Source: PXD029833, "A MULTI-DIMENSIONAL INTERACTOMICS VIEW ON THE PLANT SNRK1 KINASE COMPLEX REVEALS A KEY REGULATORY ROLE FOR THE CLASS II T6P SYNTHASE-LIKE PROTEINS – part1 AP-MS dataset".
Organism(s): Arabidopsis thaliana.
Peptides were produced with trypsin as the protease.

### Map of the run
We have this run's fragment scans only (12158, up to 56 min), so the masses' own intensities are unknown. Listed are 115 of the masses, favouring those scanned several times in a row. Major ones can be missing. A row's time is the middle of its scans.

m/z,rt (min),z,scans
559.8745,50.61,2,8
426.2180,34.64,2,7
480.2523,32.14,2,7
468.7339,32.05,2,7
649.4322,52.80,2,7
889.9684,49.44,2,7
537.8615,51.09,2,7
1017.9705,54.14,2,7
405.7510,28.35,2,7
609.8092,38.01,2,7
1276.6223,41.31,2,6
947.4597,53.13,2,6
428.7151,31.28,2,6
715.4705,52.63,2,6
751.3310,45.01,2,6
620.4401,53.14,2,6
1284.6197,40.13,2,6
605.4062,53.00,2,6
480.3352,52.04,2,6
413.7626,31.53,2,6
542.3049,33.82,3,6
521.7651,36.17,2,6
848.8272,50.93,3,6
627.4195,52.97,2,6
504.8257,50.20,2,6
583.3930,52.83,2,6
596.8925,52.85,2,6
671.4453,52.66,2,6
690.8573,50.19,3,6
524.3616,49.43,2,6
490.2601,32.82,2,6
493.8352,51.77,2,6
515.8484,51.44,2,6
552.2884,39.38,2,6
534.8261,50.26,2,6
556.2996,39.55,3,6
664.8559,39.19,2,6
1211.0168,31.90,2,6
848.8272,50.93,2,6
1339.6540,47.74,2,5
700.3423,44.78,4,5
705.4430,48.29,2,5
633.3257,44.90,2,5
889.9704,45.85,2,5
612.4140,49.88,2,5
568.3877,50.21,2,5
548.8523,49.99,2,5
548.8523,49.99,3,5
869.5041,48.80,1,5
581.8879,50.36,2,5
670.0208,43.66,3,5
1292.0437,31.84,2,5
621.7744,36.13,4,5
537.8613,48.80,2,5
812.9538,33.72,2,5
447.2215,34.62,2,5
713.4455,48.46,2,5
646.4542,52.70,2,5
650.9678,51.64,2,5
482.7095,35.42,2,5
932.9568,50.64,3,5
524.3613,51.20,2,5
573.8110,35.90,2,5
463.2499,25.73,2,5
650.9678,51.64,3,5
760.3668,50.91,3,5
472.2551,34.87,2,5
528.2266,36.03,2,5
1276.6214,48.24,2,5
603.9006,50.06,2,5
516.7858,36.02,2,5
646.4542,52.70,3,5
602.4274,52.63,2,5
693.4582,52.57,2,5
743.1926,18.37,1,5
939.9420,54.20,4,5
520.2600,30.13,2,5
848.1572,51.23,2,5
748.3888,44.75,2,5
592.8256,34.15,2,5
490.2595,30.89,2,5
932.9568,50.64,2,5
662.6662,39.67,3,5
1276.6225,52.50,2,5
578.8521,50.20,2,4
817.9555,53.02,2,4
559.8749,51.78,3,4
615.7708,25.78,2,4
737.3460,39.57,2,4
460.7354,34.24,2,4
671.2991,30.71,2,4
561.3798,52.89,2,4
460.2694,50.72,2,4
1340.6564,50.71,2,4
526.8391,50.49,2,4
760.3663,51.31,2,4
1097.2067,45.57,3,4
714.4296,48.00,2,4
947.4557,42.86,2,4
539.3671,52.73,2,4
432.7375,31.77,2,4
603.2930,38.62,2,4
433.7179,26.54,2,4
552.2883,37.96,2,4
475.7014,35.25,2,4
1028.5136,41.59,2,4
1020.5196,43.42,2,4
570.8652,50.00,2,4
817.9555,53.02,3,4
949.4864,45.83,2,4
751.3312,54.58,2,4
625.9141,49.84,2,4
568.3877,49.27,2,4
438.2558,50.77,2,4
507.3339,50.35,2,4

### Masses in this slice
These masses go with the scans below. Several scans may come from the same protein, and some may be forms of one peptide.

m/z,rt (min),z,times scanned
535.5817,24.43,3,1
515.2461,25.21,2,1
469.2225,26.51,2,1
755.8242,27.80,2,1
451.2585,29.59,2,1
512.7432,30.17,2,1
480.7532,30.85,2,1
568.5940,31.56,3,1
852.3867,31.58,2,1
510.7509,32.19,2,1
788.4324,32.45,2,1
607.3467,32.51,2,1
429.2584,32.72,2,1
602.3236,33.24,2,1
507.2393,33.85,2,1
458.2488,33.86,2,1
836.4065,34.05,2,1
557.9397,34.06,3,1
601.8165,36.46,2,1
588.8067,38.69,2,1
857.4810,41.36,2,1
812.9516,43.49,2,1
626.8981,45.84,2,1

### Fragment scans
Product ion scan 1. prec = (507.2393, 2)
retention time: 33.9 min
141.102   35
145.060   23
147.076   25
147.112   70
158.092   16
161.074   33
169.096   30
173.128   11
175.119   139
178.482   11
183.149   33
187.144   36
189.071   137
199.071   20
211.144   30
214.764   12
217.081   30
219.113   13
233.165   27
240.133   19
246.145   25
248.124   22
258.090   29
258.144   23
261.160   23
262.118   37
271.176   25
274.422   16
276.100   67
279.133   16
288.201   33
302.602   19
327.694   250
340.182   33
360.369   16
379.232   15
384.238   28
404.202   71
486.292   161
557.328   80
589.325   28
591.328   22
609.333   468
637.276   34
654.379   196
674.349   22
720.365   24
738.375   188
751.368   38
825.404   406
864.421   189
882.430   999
Top hit: MGSETGYLR, 99%
Source protein: La protein 1 (LA1, Q93ZV7)
Assigned peaks:
  175.119 y(1)
  288.201 y(2)
  609.333 y(5)
  738.375 y(6)
  825.404 y(7)
  882.430 y(8)
  189.071 b(2)
  276.100 b(3)
  158.092 y(1)-NH3
  271.176 y(2)-NH3
  591.328 y(5)-H2O
  720.365 y(6)-H2O
  404.202 y(7)-H2O²⁺
  864.421 y(8)-H2O
  258.090 b(3)-H2O
  161.074 a(2)
  145.060 int. GS
  199.071 int. SE-H2O
  217.081 int. SE

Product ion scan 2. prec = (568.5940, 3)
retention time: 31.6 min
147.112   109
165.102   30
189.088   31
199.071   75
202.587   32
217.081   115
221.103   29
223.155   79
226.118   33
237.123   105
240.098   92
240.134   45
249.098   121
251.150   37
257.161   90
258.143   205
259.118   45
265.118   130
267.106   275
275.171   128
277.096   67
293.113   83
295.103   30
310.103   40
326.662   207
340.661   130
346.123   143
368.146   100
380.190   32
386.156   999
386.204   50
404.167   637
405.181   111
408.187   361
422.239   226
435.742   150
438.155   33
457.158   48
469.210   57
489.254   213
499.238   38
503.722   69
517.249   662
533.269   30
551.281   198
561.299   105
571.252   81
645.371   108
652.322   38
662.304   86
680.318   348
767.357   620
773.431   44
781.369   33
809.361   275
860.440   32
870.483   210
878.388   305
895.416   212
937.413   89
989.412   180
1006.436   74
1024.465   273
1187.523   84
Top hit: HEHIYEQSEEFQK, 99%
Source protein: Chaperone DnaJ-domain superfamily protein (At5g22080, Q9C580)
Assigned peaks:
  147.112 y(1)
  275.171 y(2)
  422.239 y(3)
  551.281 y(4)
  767.357 y(6)
  895.416 y(7)
  1187.523 y(9)
  267.106 b(2)
  404.167 b(3)
  202.587 b(3)²⁺
  517.249 b(4)
  680.318 b(5)
  340.661 b(5)²⁺
  809.361 b(6)
  405.181 b(6)²⁺
  937.413 b(7)
  469.210 b(7)²⁺
  257.161 y(2)-H2O
  258.143 y(2)-NH3
  533.269 y(4)-H2O
  878.388 y(7)-NH3
  249.098 b(2)-H2O
  386.156 b(3)-H2O
  499.238 b(4)-H2O
  662.304 b(5)-H2O
  1006.436 b(8)-H2O
  503.722 b(8)-H2O²⁺
  489.254 a(4)
  652.322 a(5)
  189.088 int. SE-CO
  199.071 int. SE-H2O
  217.081 int. SE
  223.155 int. HI-CO
  251.150 int. HI
  265.118 int. YE-CO
  293.113 int. YE
  346.123 int. SEE
  380.190 int. EHI

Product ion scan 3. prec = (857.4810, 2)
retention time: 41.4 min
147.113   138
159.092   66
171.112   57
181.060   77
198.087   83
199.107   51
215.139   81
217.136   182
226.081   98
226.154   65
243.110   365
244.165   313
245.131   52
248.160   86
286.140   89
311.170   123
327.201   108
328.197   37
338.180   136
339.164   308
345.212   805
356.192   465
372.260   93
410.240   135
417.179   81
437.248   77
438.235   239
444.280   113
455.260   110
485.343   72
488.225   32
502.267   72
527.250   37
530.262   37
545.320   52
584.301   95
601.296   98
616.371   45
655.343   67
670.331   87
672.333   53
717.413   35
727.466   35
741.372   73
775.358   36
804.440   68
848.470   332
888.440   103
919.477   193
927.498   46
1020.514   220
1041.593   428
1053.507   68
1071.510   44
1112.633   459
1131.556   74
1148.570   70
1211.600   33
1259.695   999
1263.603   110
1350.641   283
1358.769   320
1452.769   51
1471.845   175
Top hit: QNLVFAGQELELKPK, 99%
Source protein: La protein 1 (LA1, Q93ZV7)
Assigned peaks:
  147.113 y(1)
  244.165 y(2)
  372.260 y(3)
  485.343 y(4)
  727.466 y(6)
  1041.593 y(9)
  1112.633 y(10)
  1259.695 y(11)
  1358.769 y(12)
  1471.845 y(13)
  243.110 b(2)
  356.192 b(3)
  455.260 b(4)
  226.154 y(2)-H2O
  226.081 b(2)-NH3
  338.180 b(3)-H2O
  339.164 b(3)-NH3
  437.248 b(4)-H2O
  438.235 b(4)-NH3
  1211.600 b(11)-H2O
  1452.769 b(13)-H2O
  328.197 a(3)
  848.470 p-H2O²⁺
  327.201 int. NLV

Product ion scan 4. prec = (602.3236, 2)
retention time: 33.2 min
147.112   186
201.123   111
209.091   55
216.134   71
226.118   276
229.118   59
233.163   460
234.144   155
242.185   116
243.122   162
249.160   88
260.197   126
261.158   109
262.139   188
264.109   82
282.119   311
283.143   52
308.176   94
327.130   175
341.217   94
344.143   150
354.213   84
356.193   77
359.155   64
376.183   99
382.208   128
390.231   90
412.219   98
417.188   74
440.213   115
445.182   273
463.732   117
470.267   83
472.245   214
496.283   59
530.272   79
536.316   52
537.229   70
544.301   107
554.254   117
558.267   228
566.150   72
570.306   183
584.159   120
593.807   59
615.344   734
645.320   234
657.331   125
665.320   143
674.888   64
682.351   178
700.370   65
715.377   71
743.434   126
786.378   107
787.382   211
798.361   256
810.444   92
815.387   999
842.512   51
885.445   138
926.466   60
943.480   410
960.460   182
Top hit: FLKPDNLNKD, 95%
Source protein: hypothetical protein (At5g27760, A0A178UJ07)
Assigned peaks:
  262.139 y(2)
  376.183 y(3)
  815.387 y(7)
  943.480 y(8)
  472.245 y(8)²⁺
  261.158 b(2)
  715.377 b(6)
  359.155 y(3)-NH3
  798.361 y(7)-NH3
  463.732 y(8)-NH3²⁺
  810.444 b(7)-H2O
  233.163 a(2)
  593.807 p-NH3²⁺
  327.130 int. PDN
  440.213 int. PDNL
  554.254 int. PDNLN
  682.351 int. PDNLNK

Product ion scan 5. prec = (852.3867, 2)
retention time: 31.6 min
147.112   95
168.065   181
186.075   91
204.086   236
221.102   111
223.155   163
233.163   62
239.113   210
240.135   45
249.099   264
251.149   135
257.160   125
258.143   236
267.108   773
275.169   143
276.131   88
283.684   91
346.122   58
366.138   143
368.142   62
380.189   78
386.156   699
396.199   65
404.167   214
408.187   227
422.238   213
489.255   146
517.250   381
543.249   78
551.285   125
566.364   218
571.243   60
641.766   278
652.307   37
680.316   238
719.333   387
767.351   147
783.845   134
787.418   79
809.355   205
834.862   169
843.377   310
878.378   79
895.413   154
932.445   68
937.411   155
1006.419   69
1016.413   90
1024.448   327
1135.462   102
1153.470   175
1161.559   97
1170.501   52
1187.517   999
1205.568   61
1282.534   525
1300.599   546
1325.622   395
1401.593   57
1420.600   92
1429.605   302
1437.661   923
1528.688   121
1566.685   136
Same neutral mass as scan 2, at another charge and at about the same time. The peaks in common include that scan's b(7), y(1), y(2), y(3), y(4), y(6), y(7) and y(9).
Top hit: HEHIYEQSEEFQK, 99%
Source protein: Chaperone DnaJ-domain superfamily protein (At5g22080, Q9C580)
Assigned peaks:
  147.112 y(1)
  275.169 y(2)
  422.238 y(3)
  551.285 y(4)
  767.351 y(6)
  895.413 y(7)
  1187.517 y(9)
  1300.599 y(10)
  1437.661 y(11)
  719.333 y(11)²⁺
  1566.685 y(12)
  783.845 y(12)²⁺
  267.108 b(2)
  404.167 b(3)
  517.250 b(4)
  680.316 b(5)
  809.355 b(6)
  937.411 b(7)
  1024.448 b(8)
  1153.470 b(9)
  1282.534 b(10)
  641.766 b(10)²⁺
  1429.605 b(11)
  257.160 y(2)-H2O
  258.143 y(2)-NH3
  878.378 y(7)-NH3
  1170.501 y(9)-NH3
  249.099 b(2)-H2O
  386.156 b(3)-H2O
  1006.419 b(8)-H2O
  1135.462 b(9)-H2O
  239.113 a(2)
  489.255 a(4)
  1401.593 a(11)
  843.377 p-H2O²⁺
  223.155 int. HI-CO
  251.149 int. HI
  276.131 int. FQ
  346.122 int. SEE
  380.189 int. EHI

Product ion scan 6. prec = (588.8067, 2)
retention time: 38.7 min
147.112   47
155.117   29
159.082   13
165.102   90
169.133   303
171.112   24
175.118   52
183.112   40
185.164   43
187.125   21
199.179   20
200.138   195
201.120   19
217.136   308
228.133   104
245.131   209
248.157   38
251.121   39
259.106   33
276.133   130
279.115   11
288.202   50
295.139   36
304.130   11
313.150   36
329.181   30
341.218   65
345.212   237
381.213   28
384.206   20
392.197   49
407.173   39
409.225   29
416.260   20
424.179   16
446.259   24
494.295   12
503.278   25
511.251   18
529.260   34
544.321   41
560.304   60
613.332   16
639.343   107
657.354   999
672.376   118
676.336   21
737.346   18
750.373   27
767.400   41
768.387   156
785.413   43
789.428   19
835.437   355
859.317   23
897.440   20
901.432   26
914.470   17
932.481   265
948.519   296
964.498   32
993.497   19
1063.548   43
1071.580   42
Top hit: LMFQPGGTPTK, 99%
Source protein: Splicing factor U2af large subunit B (U2AF65B, Q8L716)
Assigned peaks:
  147.112 y(1)
  248.157 y(2)
  345.212 y(3)
  446.259 y(4)
  503.278 y(5)
  560.304 y(6)
  657.354 y(7)
  329.181 y(7)²⁺
  785.413 y(8)
  932.481 y(9)
  245.131 b(2)
  392.197 b(3)
  639.343 y(7)-H2O
  767.400 y(8)-H2O
  768.387 y(8)-NH3
  384.206 y(8)-H2O²⁺
  914.470 y(9)-H2O
  217.136 a(2)
  251.121 int. MF-CO
  276.133 int. FQ
  279.115 int. MF
  313.150 int. PGGT
  407.173 int. MFQ
  511.251 int. PGGTPT
Looks chimeric with: NLLYQQQLR (2+), giving y(1) 175.118, b(2) 228.133, y(2) 288.202, b(3) 341.218, y(3) 416.260, y(4) 544.321, y(5) 672.376, y(6) 835.437, y(7) 948.519

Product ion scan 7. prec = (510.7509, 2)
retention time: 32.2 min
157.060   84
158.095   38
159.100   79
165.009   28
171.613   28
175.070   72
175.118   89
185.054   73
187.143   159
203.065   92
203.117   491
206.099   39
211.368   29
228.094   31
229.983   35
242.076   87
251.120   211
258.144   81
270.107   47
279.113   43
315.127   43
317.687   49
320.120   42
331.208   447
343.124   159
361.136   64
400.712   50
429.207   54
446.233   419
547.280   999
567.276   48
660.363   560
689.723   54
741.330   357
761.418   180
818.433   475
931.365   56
Top hit: SDGTIGERSV, 90%
Source protein: Protein PLASTID MOVEMENT IMPAIRED 1 (PMI1, Q9C8E6)
Assigned peaks:
  547.280 y(5)
  660.363 y(6)
  761.418 y(7)
  818.433 y(8)
  203.065 b(2)
  361.136 b(4)
  400.712 y(8)-H2O²⁺
  185.054 b(2)-H2O
  242.076 b(3)-H2O
  343.124 b(4)-H2O
  175.070 a(2)

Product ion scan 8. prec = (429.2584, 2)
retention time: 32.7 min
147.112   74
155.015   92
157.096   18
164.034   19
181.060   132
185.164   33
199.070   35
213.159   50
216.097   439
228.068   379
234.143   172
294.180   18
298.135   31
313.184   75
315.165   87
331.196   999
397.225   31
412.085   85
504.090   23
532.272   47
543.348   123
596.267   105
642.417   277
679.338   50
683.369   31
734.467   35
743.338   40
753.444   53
Top hit: SQVLVPSK, 99%
Assigned peaks:
  147.112 y(1)
  234.143 y(2)
  331.196 y(3)
  543.348 y(5)
  642.417 y(6)
  216.097 b(2)
  315.165 b(3)
  313.184 y(3)-H2O
  753.444 y(7)-NH3
  199.070 b(2)-NH3
  298.135 b(3)-NH3
  185.164 int. VL-CO
  213.159 int. VL

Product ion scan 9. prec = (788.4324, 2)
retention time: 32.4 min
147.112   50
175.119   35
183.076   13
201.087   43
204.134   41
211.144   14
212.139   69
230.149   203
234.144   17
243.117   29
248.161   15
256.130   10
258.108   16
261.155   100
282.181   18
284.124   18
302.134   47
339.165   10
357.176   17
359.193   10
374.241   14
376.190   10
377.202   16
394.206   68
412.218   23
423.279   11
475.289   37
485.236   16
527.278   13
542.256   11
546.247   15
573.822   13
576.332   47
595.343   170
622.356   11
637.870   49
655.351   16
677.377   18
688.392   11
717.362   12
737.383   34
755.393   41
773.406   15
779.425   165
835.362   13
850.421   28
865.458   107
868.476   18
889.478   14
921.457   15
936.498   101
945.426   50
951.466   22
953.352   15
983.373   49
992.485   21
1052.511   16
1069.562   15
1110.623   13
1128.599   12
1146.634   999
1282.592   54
Top hit: EATKPLASTTTTIGGK, 99%
Source protein: hypothetical protein (AT9943_LOCUS8433, A0A7G2EF98)
Assigned peaks:
  147.112 y(1)
  204.134 y(2)
  261.155 y(3)
  374.241 y(4)
  475.289 y(5)
  576.332 y(6)
  677.377 y(7)
  865.458 y(9)
  936.498 y(10)
  1146.634 y(12)
  573.822 y(12)²⁺
  637.870 y(13)²⁺
  688.392 y(14)²⁺
  201.087 b(2)
  302.134 b(3)
  527.278 b(5)
  183.076 b(2)-H2O
  284.124 b(3)-H2O
  412.218 b(4)-H2O
  622.356 b(6)-H2O
  779.425 p-H2O²⁺
  211.144 int. PL
  212.139 int. TK-H2O
  230.149 int. TK
  282.181 int. PLA

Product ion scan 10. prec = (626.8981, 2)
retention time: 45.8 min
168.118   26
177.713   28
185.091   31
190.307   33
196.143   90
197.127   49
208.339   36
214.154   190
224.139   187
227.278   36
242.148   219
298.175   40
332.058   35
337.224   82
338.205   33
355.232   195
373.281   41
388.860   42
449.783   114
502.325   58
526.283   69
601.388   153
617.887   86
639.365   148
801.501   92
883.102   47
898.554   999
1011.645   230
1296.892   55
Top hit: QLLPSIVELLK, 99%
Source protein: hypothetical protein (AT9943_LOCUS8433, A0A7G2EF98)
Assigned peaks:
  373.281 y(3)
  502.325 y(4)
  601.388 y(5)
  801.501 y(7)
  898.554 y(8)
  449.783 y(8)²⁺
  1011.645 y(9)
  242.148 b(2)
  355.232 b(3)
  224.139 b(2)-H2O
  337.224 b(3)-H2O
  338.205 b(3)-NH3
  214.154 a(2)
  617.887 p-H2O²⁺
  185.091 int. PS
  298.175 int. LPS
  526.283 int. PSIVE
  639.365 int. PSIVEL

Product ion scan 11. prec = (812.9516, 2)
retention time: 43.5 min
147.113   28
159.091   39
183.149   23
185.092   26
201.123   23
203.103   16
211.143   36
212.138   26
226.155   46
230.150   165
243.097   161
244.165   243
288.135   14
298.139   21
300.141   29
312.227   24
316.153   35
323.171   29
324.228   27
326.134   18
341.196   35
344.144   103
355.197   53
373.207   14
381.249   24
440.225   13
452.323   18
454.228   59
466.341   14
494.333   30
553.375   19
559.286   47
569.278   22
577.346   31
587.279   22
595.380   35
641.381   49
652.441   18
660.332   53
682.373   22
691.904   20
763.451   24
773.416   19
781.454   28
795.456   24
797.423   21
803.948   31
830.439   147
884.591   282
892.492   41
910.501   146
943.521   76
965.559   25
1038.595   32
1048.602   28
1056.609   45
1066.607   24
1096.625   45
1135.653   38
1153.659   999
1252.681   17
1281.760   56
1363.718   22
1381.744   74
Top hit: [Acetyl]-AETKPLIGLTWEPK, 99%
Source protein: Fcf2 pre-rRNA processing protein (At5g30495, F4KCY1)
Assigned peaks:
  147.113 y(1)
  244.165 y(2)
  373.207 y(3)
  559.286 y(4)
  660.332 y(5)
  773.416 y(6)
  830.439 y(7)
  943.521 y(8)
  1056.609 y(9)
  1153.659 y(10)
  1281.760 y(11)
  641.381 y(11)²⁺
  691.904 y(12)²⁺
  243.097 b(2)
  344.144 b(3)
  682.373 b(6)
  795.456 b(7)
  965.559 b(9)
  1066.607 b(10)
  1252.681 b(11)
  1381.744 b(12)
  226.155 y(2)-H2O
  355.197 y(3)-H2O
  1038.595 y(9)-H2O
  1135.653 y(10)-H2O
  326.134 b(3)-H2O
  454.228 b(4)-H2O
  1048.602 b(10)-H2O
  1363.718 b(12)-H2O
  316.153 a(3)
  803.948 p-H2O²⁺
  183.149 int. PL-CO
  211.143 int. PL
  212.138 int. TK-H2O
  230.150 int. TK
  288.135 int. TW
  324.228 int. PLI
  381.249 int. PLIG
  452.323 int. KPLI
  494.333 int. PLIGL
  595.380 int. PLIGLT
  159.091 W immonium

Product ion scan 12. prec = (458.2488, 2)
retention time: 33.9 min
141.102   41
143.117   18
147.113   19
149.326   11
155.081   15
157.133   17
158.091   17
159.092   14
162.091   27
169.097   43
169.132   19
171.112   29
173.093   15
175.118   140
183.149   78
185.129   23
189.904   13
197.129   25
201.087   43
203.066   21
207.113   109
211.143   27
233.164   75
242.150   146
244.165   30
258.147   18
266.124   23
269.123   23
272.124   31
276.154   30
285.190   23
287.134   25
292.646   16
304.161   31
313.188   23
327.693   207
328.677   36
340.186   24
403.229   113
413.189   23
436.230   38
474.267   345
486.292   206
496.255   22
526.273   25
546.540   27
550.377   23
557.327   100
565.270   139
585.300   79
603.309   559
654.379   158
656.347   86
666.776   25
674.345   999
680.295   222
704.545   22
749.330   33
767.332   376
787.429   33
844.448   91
Top hit: AGLAEAVER, 99%
Source protein: Ubiquitin-activating enzyme E1 2 (UBA2, P92974)
Assigned peaks:
  175.118 y(1)
  304.161 y(2)
  403.229 y(3)
  474.267 y(4)
  603.309 y(5)
  674.345 y(6)
  787.429 y(7)
  844.448 y(8)
  242.150 b(3)
  313.188 b(4)
  158.091 y(1)-NH3
  287.134 y(2)-NH3
  585.300 y(5)-H2O
  285.190 a(4)
  143.117 int. GL-CO
  157.133 int. LA-CO
  171.112 int. GL
  173.093 int. AE-CO
  185.129 int. LA
  201.087 int. AE
  272.124 int. AEA

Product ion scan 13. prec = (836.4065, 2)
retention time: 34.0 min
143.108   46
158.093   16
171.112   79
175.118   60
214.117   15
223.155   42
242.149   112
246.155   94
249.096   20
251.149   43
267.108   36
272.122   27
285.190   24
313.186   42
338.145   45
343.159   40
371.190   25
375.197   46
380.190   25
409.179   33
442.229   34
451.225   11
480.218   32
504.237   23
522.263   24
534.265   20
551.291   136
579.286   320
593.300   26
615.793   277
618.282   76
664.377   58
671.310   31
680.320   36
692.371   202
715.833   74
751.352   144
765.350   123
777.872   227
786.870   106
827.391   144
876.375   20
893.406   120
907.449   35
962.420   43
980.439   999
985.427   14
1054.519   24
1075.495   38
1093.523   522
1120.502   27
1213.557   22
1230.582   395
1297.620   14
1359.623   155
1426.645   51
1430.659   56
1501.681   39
Top hit: VAAAEHISQFNEEAR, 99%
Source protein: WD-40 repeat-containing protein MSI4 (MSI4, O22607)
Assigned peaks:
  175.118 y(1)
  246.155 y(2)
  375.197 y(3)
  504.237 y(4)
  618.282 y(5)
  765.350 y(6)
  893.406 y(7)
  980.439 y(8)
  1093.523 y(9)
  1230.582 y(10)
  615.793 y(10)²⁺
  1359.623 y(11)
  680.320 y(11)²⁺
  1430.659 y(12)
  715.833 y(12)²⁺
  751.352 y(13)²⁺
  786.870 y(14)²⁺
  171.112 b(2)
  242.149 b(3)
  313.186 b(4)
  442.229 b(5)
  579.286 b(6)
  692.371 b(7)
  1054.519 b(10)
  1297.620 b(12)
  1426.645 b(13)
  158.093 y(1)-NH3
  876.375 y(7)-NH3
  962.420 y(8)-H2O
  1213.557 y(10)-NH3
  671.310 y(11)-H2O²⁺
  777.872 y(14)-H2O²⁺
  285.190 a(4)
  551.291 a(6)
  664.377 a(7)
  827.391 p-H2O²⁺
  214.117 int. AAA
  223.155 int. HI-CO
  249.096 int. EH-H2O
  251.149 int. HI
  267.108 int. EH
  272.122 int. AAE
  338.145 int. AEH
  343.159 int. AAAE
  380.190 int. EHI
  409.179 int. AAEH
  451.225 int. AEHI

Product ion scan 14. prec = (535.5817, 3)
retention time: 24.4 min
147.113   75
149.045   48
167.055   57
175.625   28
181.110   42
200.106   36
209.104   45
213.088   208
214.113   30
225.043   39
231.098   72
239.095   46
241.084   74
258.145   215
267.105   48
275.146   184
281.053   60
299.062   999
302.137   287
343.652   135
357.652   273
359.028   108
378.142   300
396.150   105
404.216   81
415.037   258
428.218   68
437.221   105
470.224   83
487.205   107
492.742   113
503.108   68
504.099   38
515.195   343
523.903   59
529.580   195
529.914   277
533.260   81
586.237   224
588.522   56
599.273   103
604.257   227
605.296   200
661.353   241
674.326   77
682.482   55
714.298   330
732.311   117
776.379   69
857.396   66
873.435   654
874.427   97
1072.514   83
Top hit: EEHHAQPDKEEQK, 99%
Source protein: VQ motif-containing protein 11 (VQ11, Q9M8L3)
Assigned peaks:
  147.113 y(1)
  404.216 y(3)
  533.260 y(4)
  661.353 y(5)
  776.379 y(6)
  873.435 y(7)
  437.221 y(7)²⁺
  1072.514 y(9)
  605.296 y(10)²⁺
  396.150 b(3)
  267.105 b(4)²⁺
  604.257 b(5)
  732.311 b(6)
  258.145 y(2)-NH3
  428.218 y(7)-H2O²⁺
  492.742 y(8)-NH3²⁺
  241.084 b(2)-H2O
  378.142 b(3)-H2O
  515.195 b(4)-H2O
  586.237 b(5)-H2O
  714.298 b(6)-H2O
  357.652 b(6)-H2O²⁺
  231.098 a(2)
  529.580 p-H2O³⁺
  529.914 p-NH3³⁺
  181.110 int. HA-CO
  200.106 int. AQ
  209.104 int. HA
  213.088 int. PD
  470.224 int. PDKE
  599.273 int. PDKEE

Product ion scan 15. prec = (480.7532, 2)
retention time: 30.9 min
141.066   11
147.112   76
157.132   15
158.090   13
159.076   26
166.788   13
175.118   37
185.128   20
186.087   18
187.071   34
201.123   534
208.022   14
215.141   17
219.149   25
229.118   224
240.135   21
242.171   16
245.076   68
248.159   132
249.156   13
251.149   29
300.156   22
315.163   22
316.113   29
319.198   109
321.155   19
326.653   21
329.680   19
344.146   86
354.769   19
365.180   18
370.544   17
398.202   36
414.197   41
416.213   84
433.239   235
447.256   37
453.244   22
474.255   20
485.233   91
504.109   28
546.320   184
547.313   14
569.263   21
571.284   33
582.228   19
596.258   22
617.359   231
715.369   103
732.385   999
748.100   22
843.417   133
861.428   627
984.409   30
Top hit: VEDALNATK, 99%
Source protein: Chaperonin 60 subunit beta 2, chloroplastic (CPN60B2, Q9LJE4) (or a close relative)
Assigned peaks:
  147.112 y(1)
  248.159 y(2)
  319.198 y(3)
  433.239 y(4)
  546.320 y(5)
  617.359 y(6)
  732.385 y(7)
  861.428 y(8)
  229.118 b(2)
  344.146 b(3)
  416.213 y(4)-NH3
  843.417 y(8)-H2O
  201.123 a(2)
  157.132 int. AL-CO
  158.090 int. NA-CO
  159.076 int. DA-CO
  185.128 int. AL
  186.087 int. NA
  187.071 int. DA
  245.076 int. ED
  300.156 int. DAL
  316.113 int. EDA
  414.197 int. DALN

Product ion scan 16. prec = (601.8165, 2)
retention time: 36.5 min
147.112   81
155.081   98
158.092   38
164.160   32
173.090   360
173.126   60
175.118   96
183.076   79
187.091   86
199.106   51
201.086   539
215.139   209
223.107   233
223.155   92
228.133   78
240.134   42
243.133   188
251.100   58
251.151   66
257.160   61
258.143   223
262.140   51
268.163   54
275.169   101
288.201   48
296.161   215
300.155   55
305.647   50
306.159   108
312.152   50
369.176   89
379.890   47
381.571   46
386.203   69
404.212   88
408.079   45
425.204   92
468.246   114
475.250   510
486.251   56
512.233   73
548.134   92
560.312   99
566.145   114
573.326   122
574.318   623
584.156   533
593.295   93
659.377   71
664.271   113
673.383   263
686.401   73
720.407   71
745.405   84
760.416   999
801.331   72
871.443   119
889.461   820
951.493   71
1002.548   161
Top hit: EALESVVAEQK, 99%
Source protein: Transmembrane emp24 domain-containing protein p24beta3 (At3g22845, Q9LIL4)
Assigned peaks:
  147.112 y(1)
  275.169 y(2)
  404.212 y(3)
  475.250 y(4)
  574.318 y(5)
  673.383 y(6)
  760.416 y(7)
  889.461 y(8)
  1002.548 y(9)
  201.086 b(2)
  257.160 y(2)-H2O
  258.143 y(2)-NH3
  386.203 y(3)-H2O
  871.443 y(8)-H2O
  183.076 b(2)-H2O
  296.161 b(3)-H2O
  425.204 b(4)-H2O
  512.233 b(5)-H2O
  173.090 a(2)
  593.295 p-NH3²⁺
  215.139 int. LE-CO
  243.133 int. LE
  300.155 int. VAE

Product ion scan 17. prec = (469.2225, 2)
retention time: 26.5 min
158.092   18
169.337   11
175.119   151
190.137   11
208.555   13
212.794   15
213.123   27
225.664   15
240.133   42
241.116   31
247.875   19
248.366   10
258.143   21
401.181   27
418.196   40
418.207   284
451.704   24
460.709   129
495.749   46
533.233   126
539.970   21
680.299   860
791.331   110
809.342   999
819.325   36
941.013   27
Top hit: KEFDNER, 99%
Source protein: La protein 1 (LA1, Q93ZV7)
Assigned peaks:
  175.119 y(1)
  418.207 y(3)
  533.233 y(4)
  680.299 y(5)
  809.342 y(6)
  258.143 b(2)
  158.092 y(1)-NH3
  401.181 y(3)-NH3
  791.331 y(6)-H2O
  240.133 b(2)-H2O
  241.116 b(2)-NH3
  460.709 p-NH3²⁺

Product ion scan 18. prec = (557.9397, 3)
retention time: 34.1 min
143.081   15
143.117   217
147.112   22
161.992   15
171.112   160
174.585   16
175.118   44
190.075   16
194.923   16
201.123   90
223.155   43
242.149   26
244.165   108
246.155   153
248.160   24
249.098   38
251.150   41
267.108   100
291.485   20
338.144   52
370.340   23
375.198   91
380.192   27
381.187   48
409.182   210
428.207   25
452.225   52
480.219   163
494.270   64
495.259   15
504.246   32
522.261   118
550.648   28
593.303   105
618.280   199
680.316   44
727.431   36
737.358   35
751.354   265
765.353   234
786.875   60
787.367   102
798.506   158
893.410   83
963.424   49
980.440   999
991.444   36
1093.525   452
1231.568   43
Same neutral mass as scan 13, at another charge and at about the same time. The peaks in common include that scan's y(5), y(6), y(7), y(8), y(9), y(11)²⁺, y(13)²⁺ and y(14)²⁺.
Top hit: VAAAEHISQFNEEAR, 99%
Source protein: WD-40 repeat-containing protein MSI4 (MSI4, O22607)
Assigned peaks:
  175.118 y(1)
  246.155 y(2)
  375.198 y(3)
  618.280 y(5)
  765.353 y(6)
  893.410 y(7)
  980.440 y(8)
  1093.525 y(9)
  680.316 y(11)²⁺
  751.354 y(13)²⁺
  786.875 y(14)²⁺
  171.112 b(2)
  242.149 b(3)
  963.424 y(8)-NH3
  143.117 a(2)
  143.081 int. AA
  201.123 int. IS
  223.155 int. HI-CO
  249.098 int. EH-H2O
  251.150 int. HI
  267.108 int. EH
  338.144 int. AEH
  380.192 int. EHI
  409.182 int. AAEH

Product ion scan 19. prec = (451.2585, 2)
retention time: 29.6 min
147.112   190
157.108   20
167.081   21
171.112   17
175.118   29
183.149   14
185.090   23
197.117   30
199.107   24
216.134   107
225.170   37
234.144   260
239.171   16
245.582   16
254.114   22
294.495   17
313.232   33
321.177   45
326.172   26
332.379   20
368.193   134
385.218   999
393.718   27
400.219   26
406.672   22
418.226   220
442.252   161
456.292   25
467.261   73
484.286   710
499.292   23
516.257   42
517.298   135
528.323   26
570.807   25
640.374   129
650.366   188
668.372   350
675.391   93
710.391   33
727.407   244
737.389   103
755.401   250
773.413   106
Top hit: RIDVPSSK, 99%
Source protein: K Homology domain-containing protein (AN1_LOCUS3396, A0A654EQR5)
Assigned peaks:
  147.112 y(1)
  234.144 y(2)
  321.177 y(3)
  418.226 y(4)
  517.298 y(5)
  385.218 b(3)
  484.286 b(4)
  668.372 b(6)
  755.401 b(7)
  216.134 y(2)-H2O
  400.219 y(4)-H2O
  368.193 b(3)-NH3
  467.261 b(4)-NH3
  326.172 b(6)-NH3²⁺
  737.389 b(7)-H2O
  456.292 a(4)
  640.374 a(6)
  727.407 a(7)
  442.252 p-H2O²⁺
  167.081 int. PS-H2O
  185.090 int. PS

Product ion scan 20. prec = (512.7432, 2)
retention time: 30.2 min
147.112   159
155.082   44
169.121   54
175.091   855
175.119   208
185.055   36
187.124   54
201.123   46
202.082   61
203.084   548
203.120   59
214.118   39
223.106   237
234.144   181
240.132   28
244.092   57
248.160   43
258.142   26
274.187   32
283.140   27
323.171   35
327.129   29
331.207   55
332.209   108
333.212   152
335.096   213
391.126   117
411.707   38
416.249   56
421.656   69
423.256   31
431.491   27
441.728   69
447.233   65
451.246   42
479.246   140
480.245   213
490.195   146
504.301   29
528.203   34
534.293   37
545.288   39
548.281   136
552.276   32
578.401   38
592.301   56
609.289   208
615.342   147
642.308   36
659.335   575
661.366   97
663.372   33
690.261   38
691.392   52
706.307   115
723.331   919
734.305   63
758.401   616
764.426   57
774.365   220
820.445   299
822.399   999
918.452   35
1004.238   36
Top hit: AMVNEM[Oxidation]VSK, 99%
Source protein: Mitochondrial import inner membrane translocase subunit TIM8 (TIM8, Q9XGY4)
Assigned peaks:
  147.112 y(1)
  234.144 y(2)
  333.212 y(3)
  480.245 y(4)
  609.289 y(5)
  723.331 y(6)
  822.399 y(7)
  411.707 y(7)²⁺
  203.084 b(2)
  416.249 y(4)-CH4SO
  545.288 y(5)-CH4SO
  659.335 y(6)-CH4SO
  706.307 y(6)-NH3
  758.401 y(7)-CH4SO
  175.091 a(2)
  214.118 int. VN
  244.092 int. NE
  391.126 int. NEM[Oxidation]
  490.195 int. VNEM[Oxidation]

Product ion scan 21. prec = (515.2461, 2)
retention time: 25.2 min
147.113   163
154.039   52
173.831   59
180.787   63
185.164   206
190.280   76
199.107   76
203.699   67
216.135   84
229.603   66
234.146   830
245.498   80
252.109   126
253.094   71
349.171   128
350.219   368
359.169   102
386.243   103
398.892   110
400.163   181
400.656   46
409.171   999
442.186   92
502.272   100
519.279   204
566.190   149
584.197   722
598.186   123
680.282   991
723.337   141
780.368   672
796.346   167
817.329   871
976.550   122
Top hit: LVHSEDDSK, 98%
Source protein: hypothetical protein (AT9943_LOCUS1897, A0A7G2DV77)
Assigned peaks:
  147.113 y(1)
  234.146 y(2)
  349.171 y(3)
  680.282 y(6)
  817.329 y(7)
  409.171 y(7)²⁺
  350.219 b(3)
  796.346 b(7)
  442.186 b(8)²⁺
  216.135 y(2)-H2O
  400.163 y(7)-H2O²⁺
  400.656 y(7)-NH3²⁺
  185.164 a(2)

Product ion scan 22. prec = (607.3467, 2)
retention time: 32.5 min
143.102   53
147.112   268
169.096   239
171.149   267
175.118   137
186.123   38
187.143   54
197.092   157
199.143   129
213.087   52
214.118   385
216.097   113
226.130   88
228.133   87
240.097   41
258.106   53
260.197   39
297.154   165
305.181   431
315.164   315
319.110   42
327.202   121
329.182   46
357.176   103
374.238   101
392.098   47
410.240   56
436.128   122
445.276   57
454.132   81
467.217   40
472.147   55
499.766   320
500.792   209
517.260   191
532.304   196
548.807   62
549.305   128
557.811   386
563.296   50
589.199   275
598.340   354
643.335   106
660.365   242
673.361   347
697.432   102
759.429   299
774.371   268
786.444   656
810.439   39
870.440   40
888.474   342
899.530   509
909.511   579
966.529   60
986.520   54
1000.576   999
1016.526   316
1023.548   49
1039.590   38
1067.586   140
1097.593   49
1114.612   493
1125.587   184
Top hit: VNTLIRPDGTK, 99%
Source protein: Large ribosomal subunit protein uL23z (RPL23AA, Q8LD46) (or a close relative)
Assigned peaks:
  147.112 y(1)
  305.181 y(3)
  517.260 y(5)
  673.361 y(6)
  786.444 y(7)
  899.530 y(8)
  1000.576 y(9)
  500.792 y(9)²⁺
  1114.612 y(10)
  557.811 y(10)²⁺
  214.118 b(2)
  315.164 b(3)
  697.432 b(6)
  909.511 b(8)
  966.529 b(9)
  1067.586 b(10)
  1097.593 y(10)-NH3
  548.807 y(10)-H2O²⁺
  549.305 y(10)-NH3²⁺
  197.092 b(2)-NH3
  297.154 b(3)-H2O
  410.240 b(4)-H2O
  186.123 a(2)
  1039.590 a(10)
  598.340 p-H2O²⁺
  213.087 int. PD
  216.097 int. NT
  329.182 int. NTL

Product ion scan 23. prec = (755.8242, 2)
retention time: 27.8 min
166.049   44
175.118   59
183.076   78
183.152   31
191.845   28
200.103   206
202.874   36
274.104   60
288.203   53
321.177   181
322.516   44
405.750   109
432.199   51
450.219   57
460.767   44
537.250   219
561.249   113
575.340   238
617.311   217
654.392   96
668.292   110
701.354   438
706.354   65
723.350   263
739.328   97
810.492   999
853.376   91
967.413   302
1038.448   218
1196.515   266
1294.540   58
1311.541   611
Top hit: AQDGTANNAMSESSK, 99%
Source protein: Peptidyl-prolyl cis-trans isomerase FKBP53 (FKBP53, Q93ZG9)
Assigned peaks:
  321.177 y(3)
  450.219 y(4)
  537.250 y(5)
  668.292 y(6)
  739.328 y(7)
  853.376 y(8)
  967.413 y(9)
  1038.448 y(10)
  1196.515 y(12)
  1311.541 y(13)
  200.103 b(2)
  561.249 y(11)-H2O²⁺
  183.076 b(2)-NH3
  274.104 int. DGT

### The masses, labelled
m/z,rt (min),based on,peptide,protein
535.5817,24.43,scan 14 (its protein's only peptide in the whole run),EEHHAQPDKEEQK,VQ11 (rests on one peptide)
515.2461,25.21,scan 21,LVHSEDDSK,hypothetical protein (A0A7G2DV77)
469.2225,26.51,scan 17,KEFDNER,LA1
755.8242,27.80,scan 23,AQDGTANNAMSESSK,FKBP53
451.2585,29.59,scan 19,RIDVPSSK,K Homology domain-containing protein (A0A654EQR5)
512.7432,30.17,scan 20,AMVNEM[Oxidation]VSK,TIM8
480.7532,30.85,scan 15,VEDALNATK,CPN60B2 (or a close relative)
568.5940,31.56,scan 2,HEHIYEQSEEFQK,Chaperone DnaJ-domain superfamily protein (Q9C580)
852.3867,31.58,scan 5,HEHIYEQSEEFQK,Chaperone DnaJ-domain superfamily protein (Q9C580)
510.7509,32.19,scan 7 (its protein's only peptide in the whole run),SDGTIGERSV,PMI1 (rests on one peptide)
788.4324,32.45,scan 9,EATKPLASTTTTIGGK,hypothetical protein (A0A7G2EF98)
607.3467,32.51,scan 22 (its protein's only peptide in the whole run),VNTLIRPDGTK,RPL23AA (or a close relative) (rests on one peptide)
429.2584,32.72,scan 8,SQVLVPSK,-
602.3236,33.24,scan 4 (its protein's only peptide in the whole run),FLKPDNLNKD,hypothetical protein (A0A178UJ07) (rests on one peptide)
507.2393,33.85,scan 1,MGSETGYLR,LA1
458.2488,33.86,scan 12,AGLAEAVER,UBA2
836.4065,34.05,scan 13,VAAAEHISQFNEEAR,MSI4
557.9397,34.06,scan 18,VAAAEHISQFNEEAR,MSI4
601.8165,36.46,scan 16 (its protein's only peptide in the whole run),EALESVVAEQK,At3g22845 (rests on one peptide)
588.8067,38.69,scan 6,LMFQPGGTPTK,U2AF65B
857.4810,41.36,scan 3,QNLVFAGQELELKPK,LA1
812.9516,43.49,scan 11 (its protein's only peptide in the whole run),[Acetyl]-AETKPLIGLTWEPK,Fcf2 pre-rRNA processing protein (F4KCY1) (rests on one peptide)
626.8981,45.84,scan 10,QLLPSIVELLK,hypothetical protein (A0A7G2EF98)

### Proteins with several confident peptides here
- Scans 1, 3 and 17: 3 peptides of La protein 1 (LA1, Q93ZV7). These scans cover residues 177-198 and 336-344 of its 433 residues.
- Scans 9 and 10: 2 peptides of hypothetical protein (AT9943_LOCUS8433, A0A7G2EF98). These scans cover residues 316-326 and 473-488 of its 1652 residues.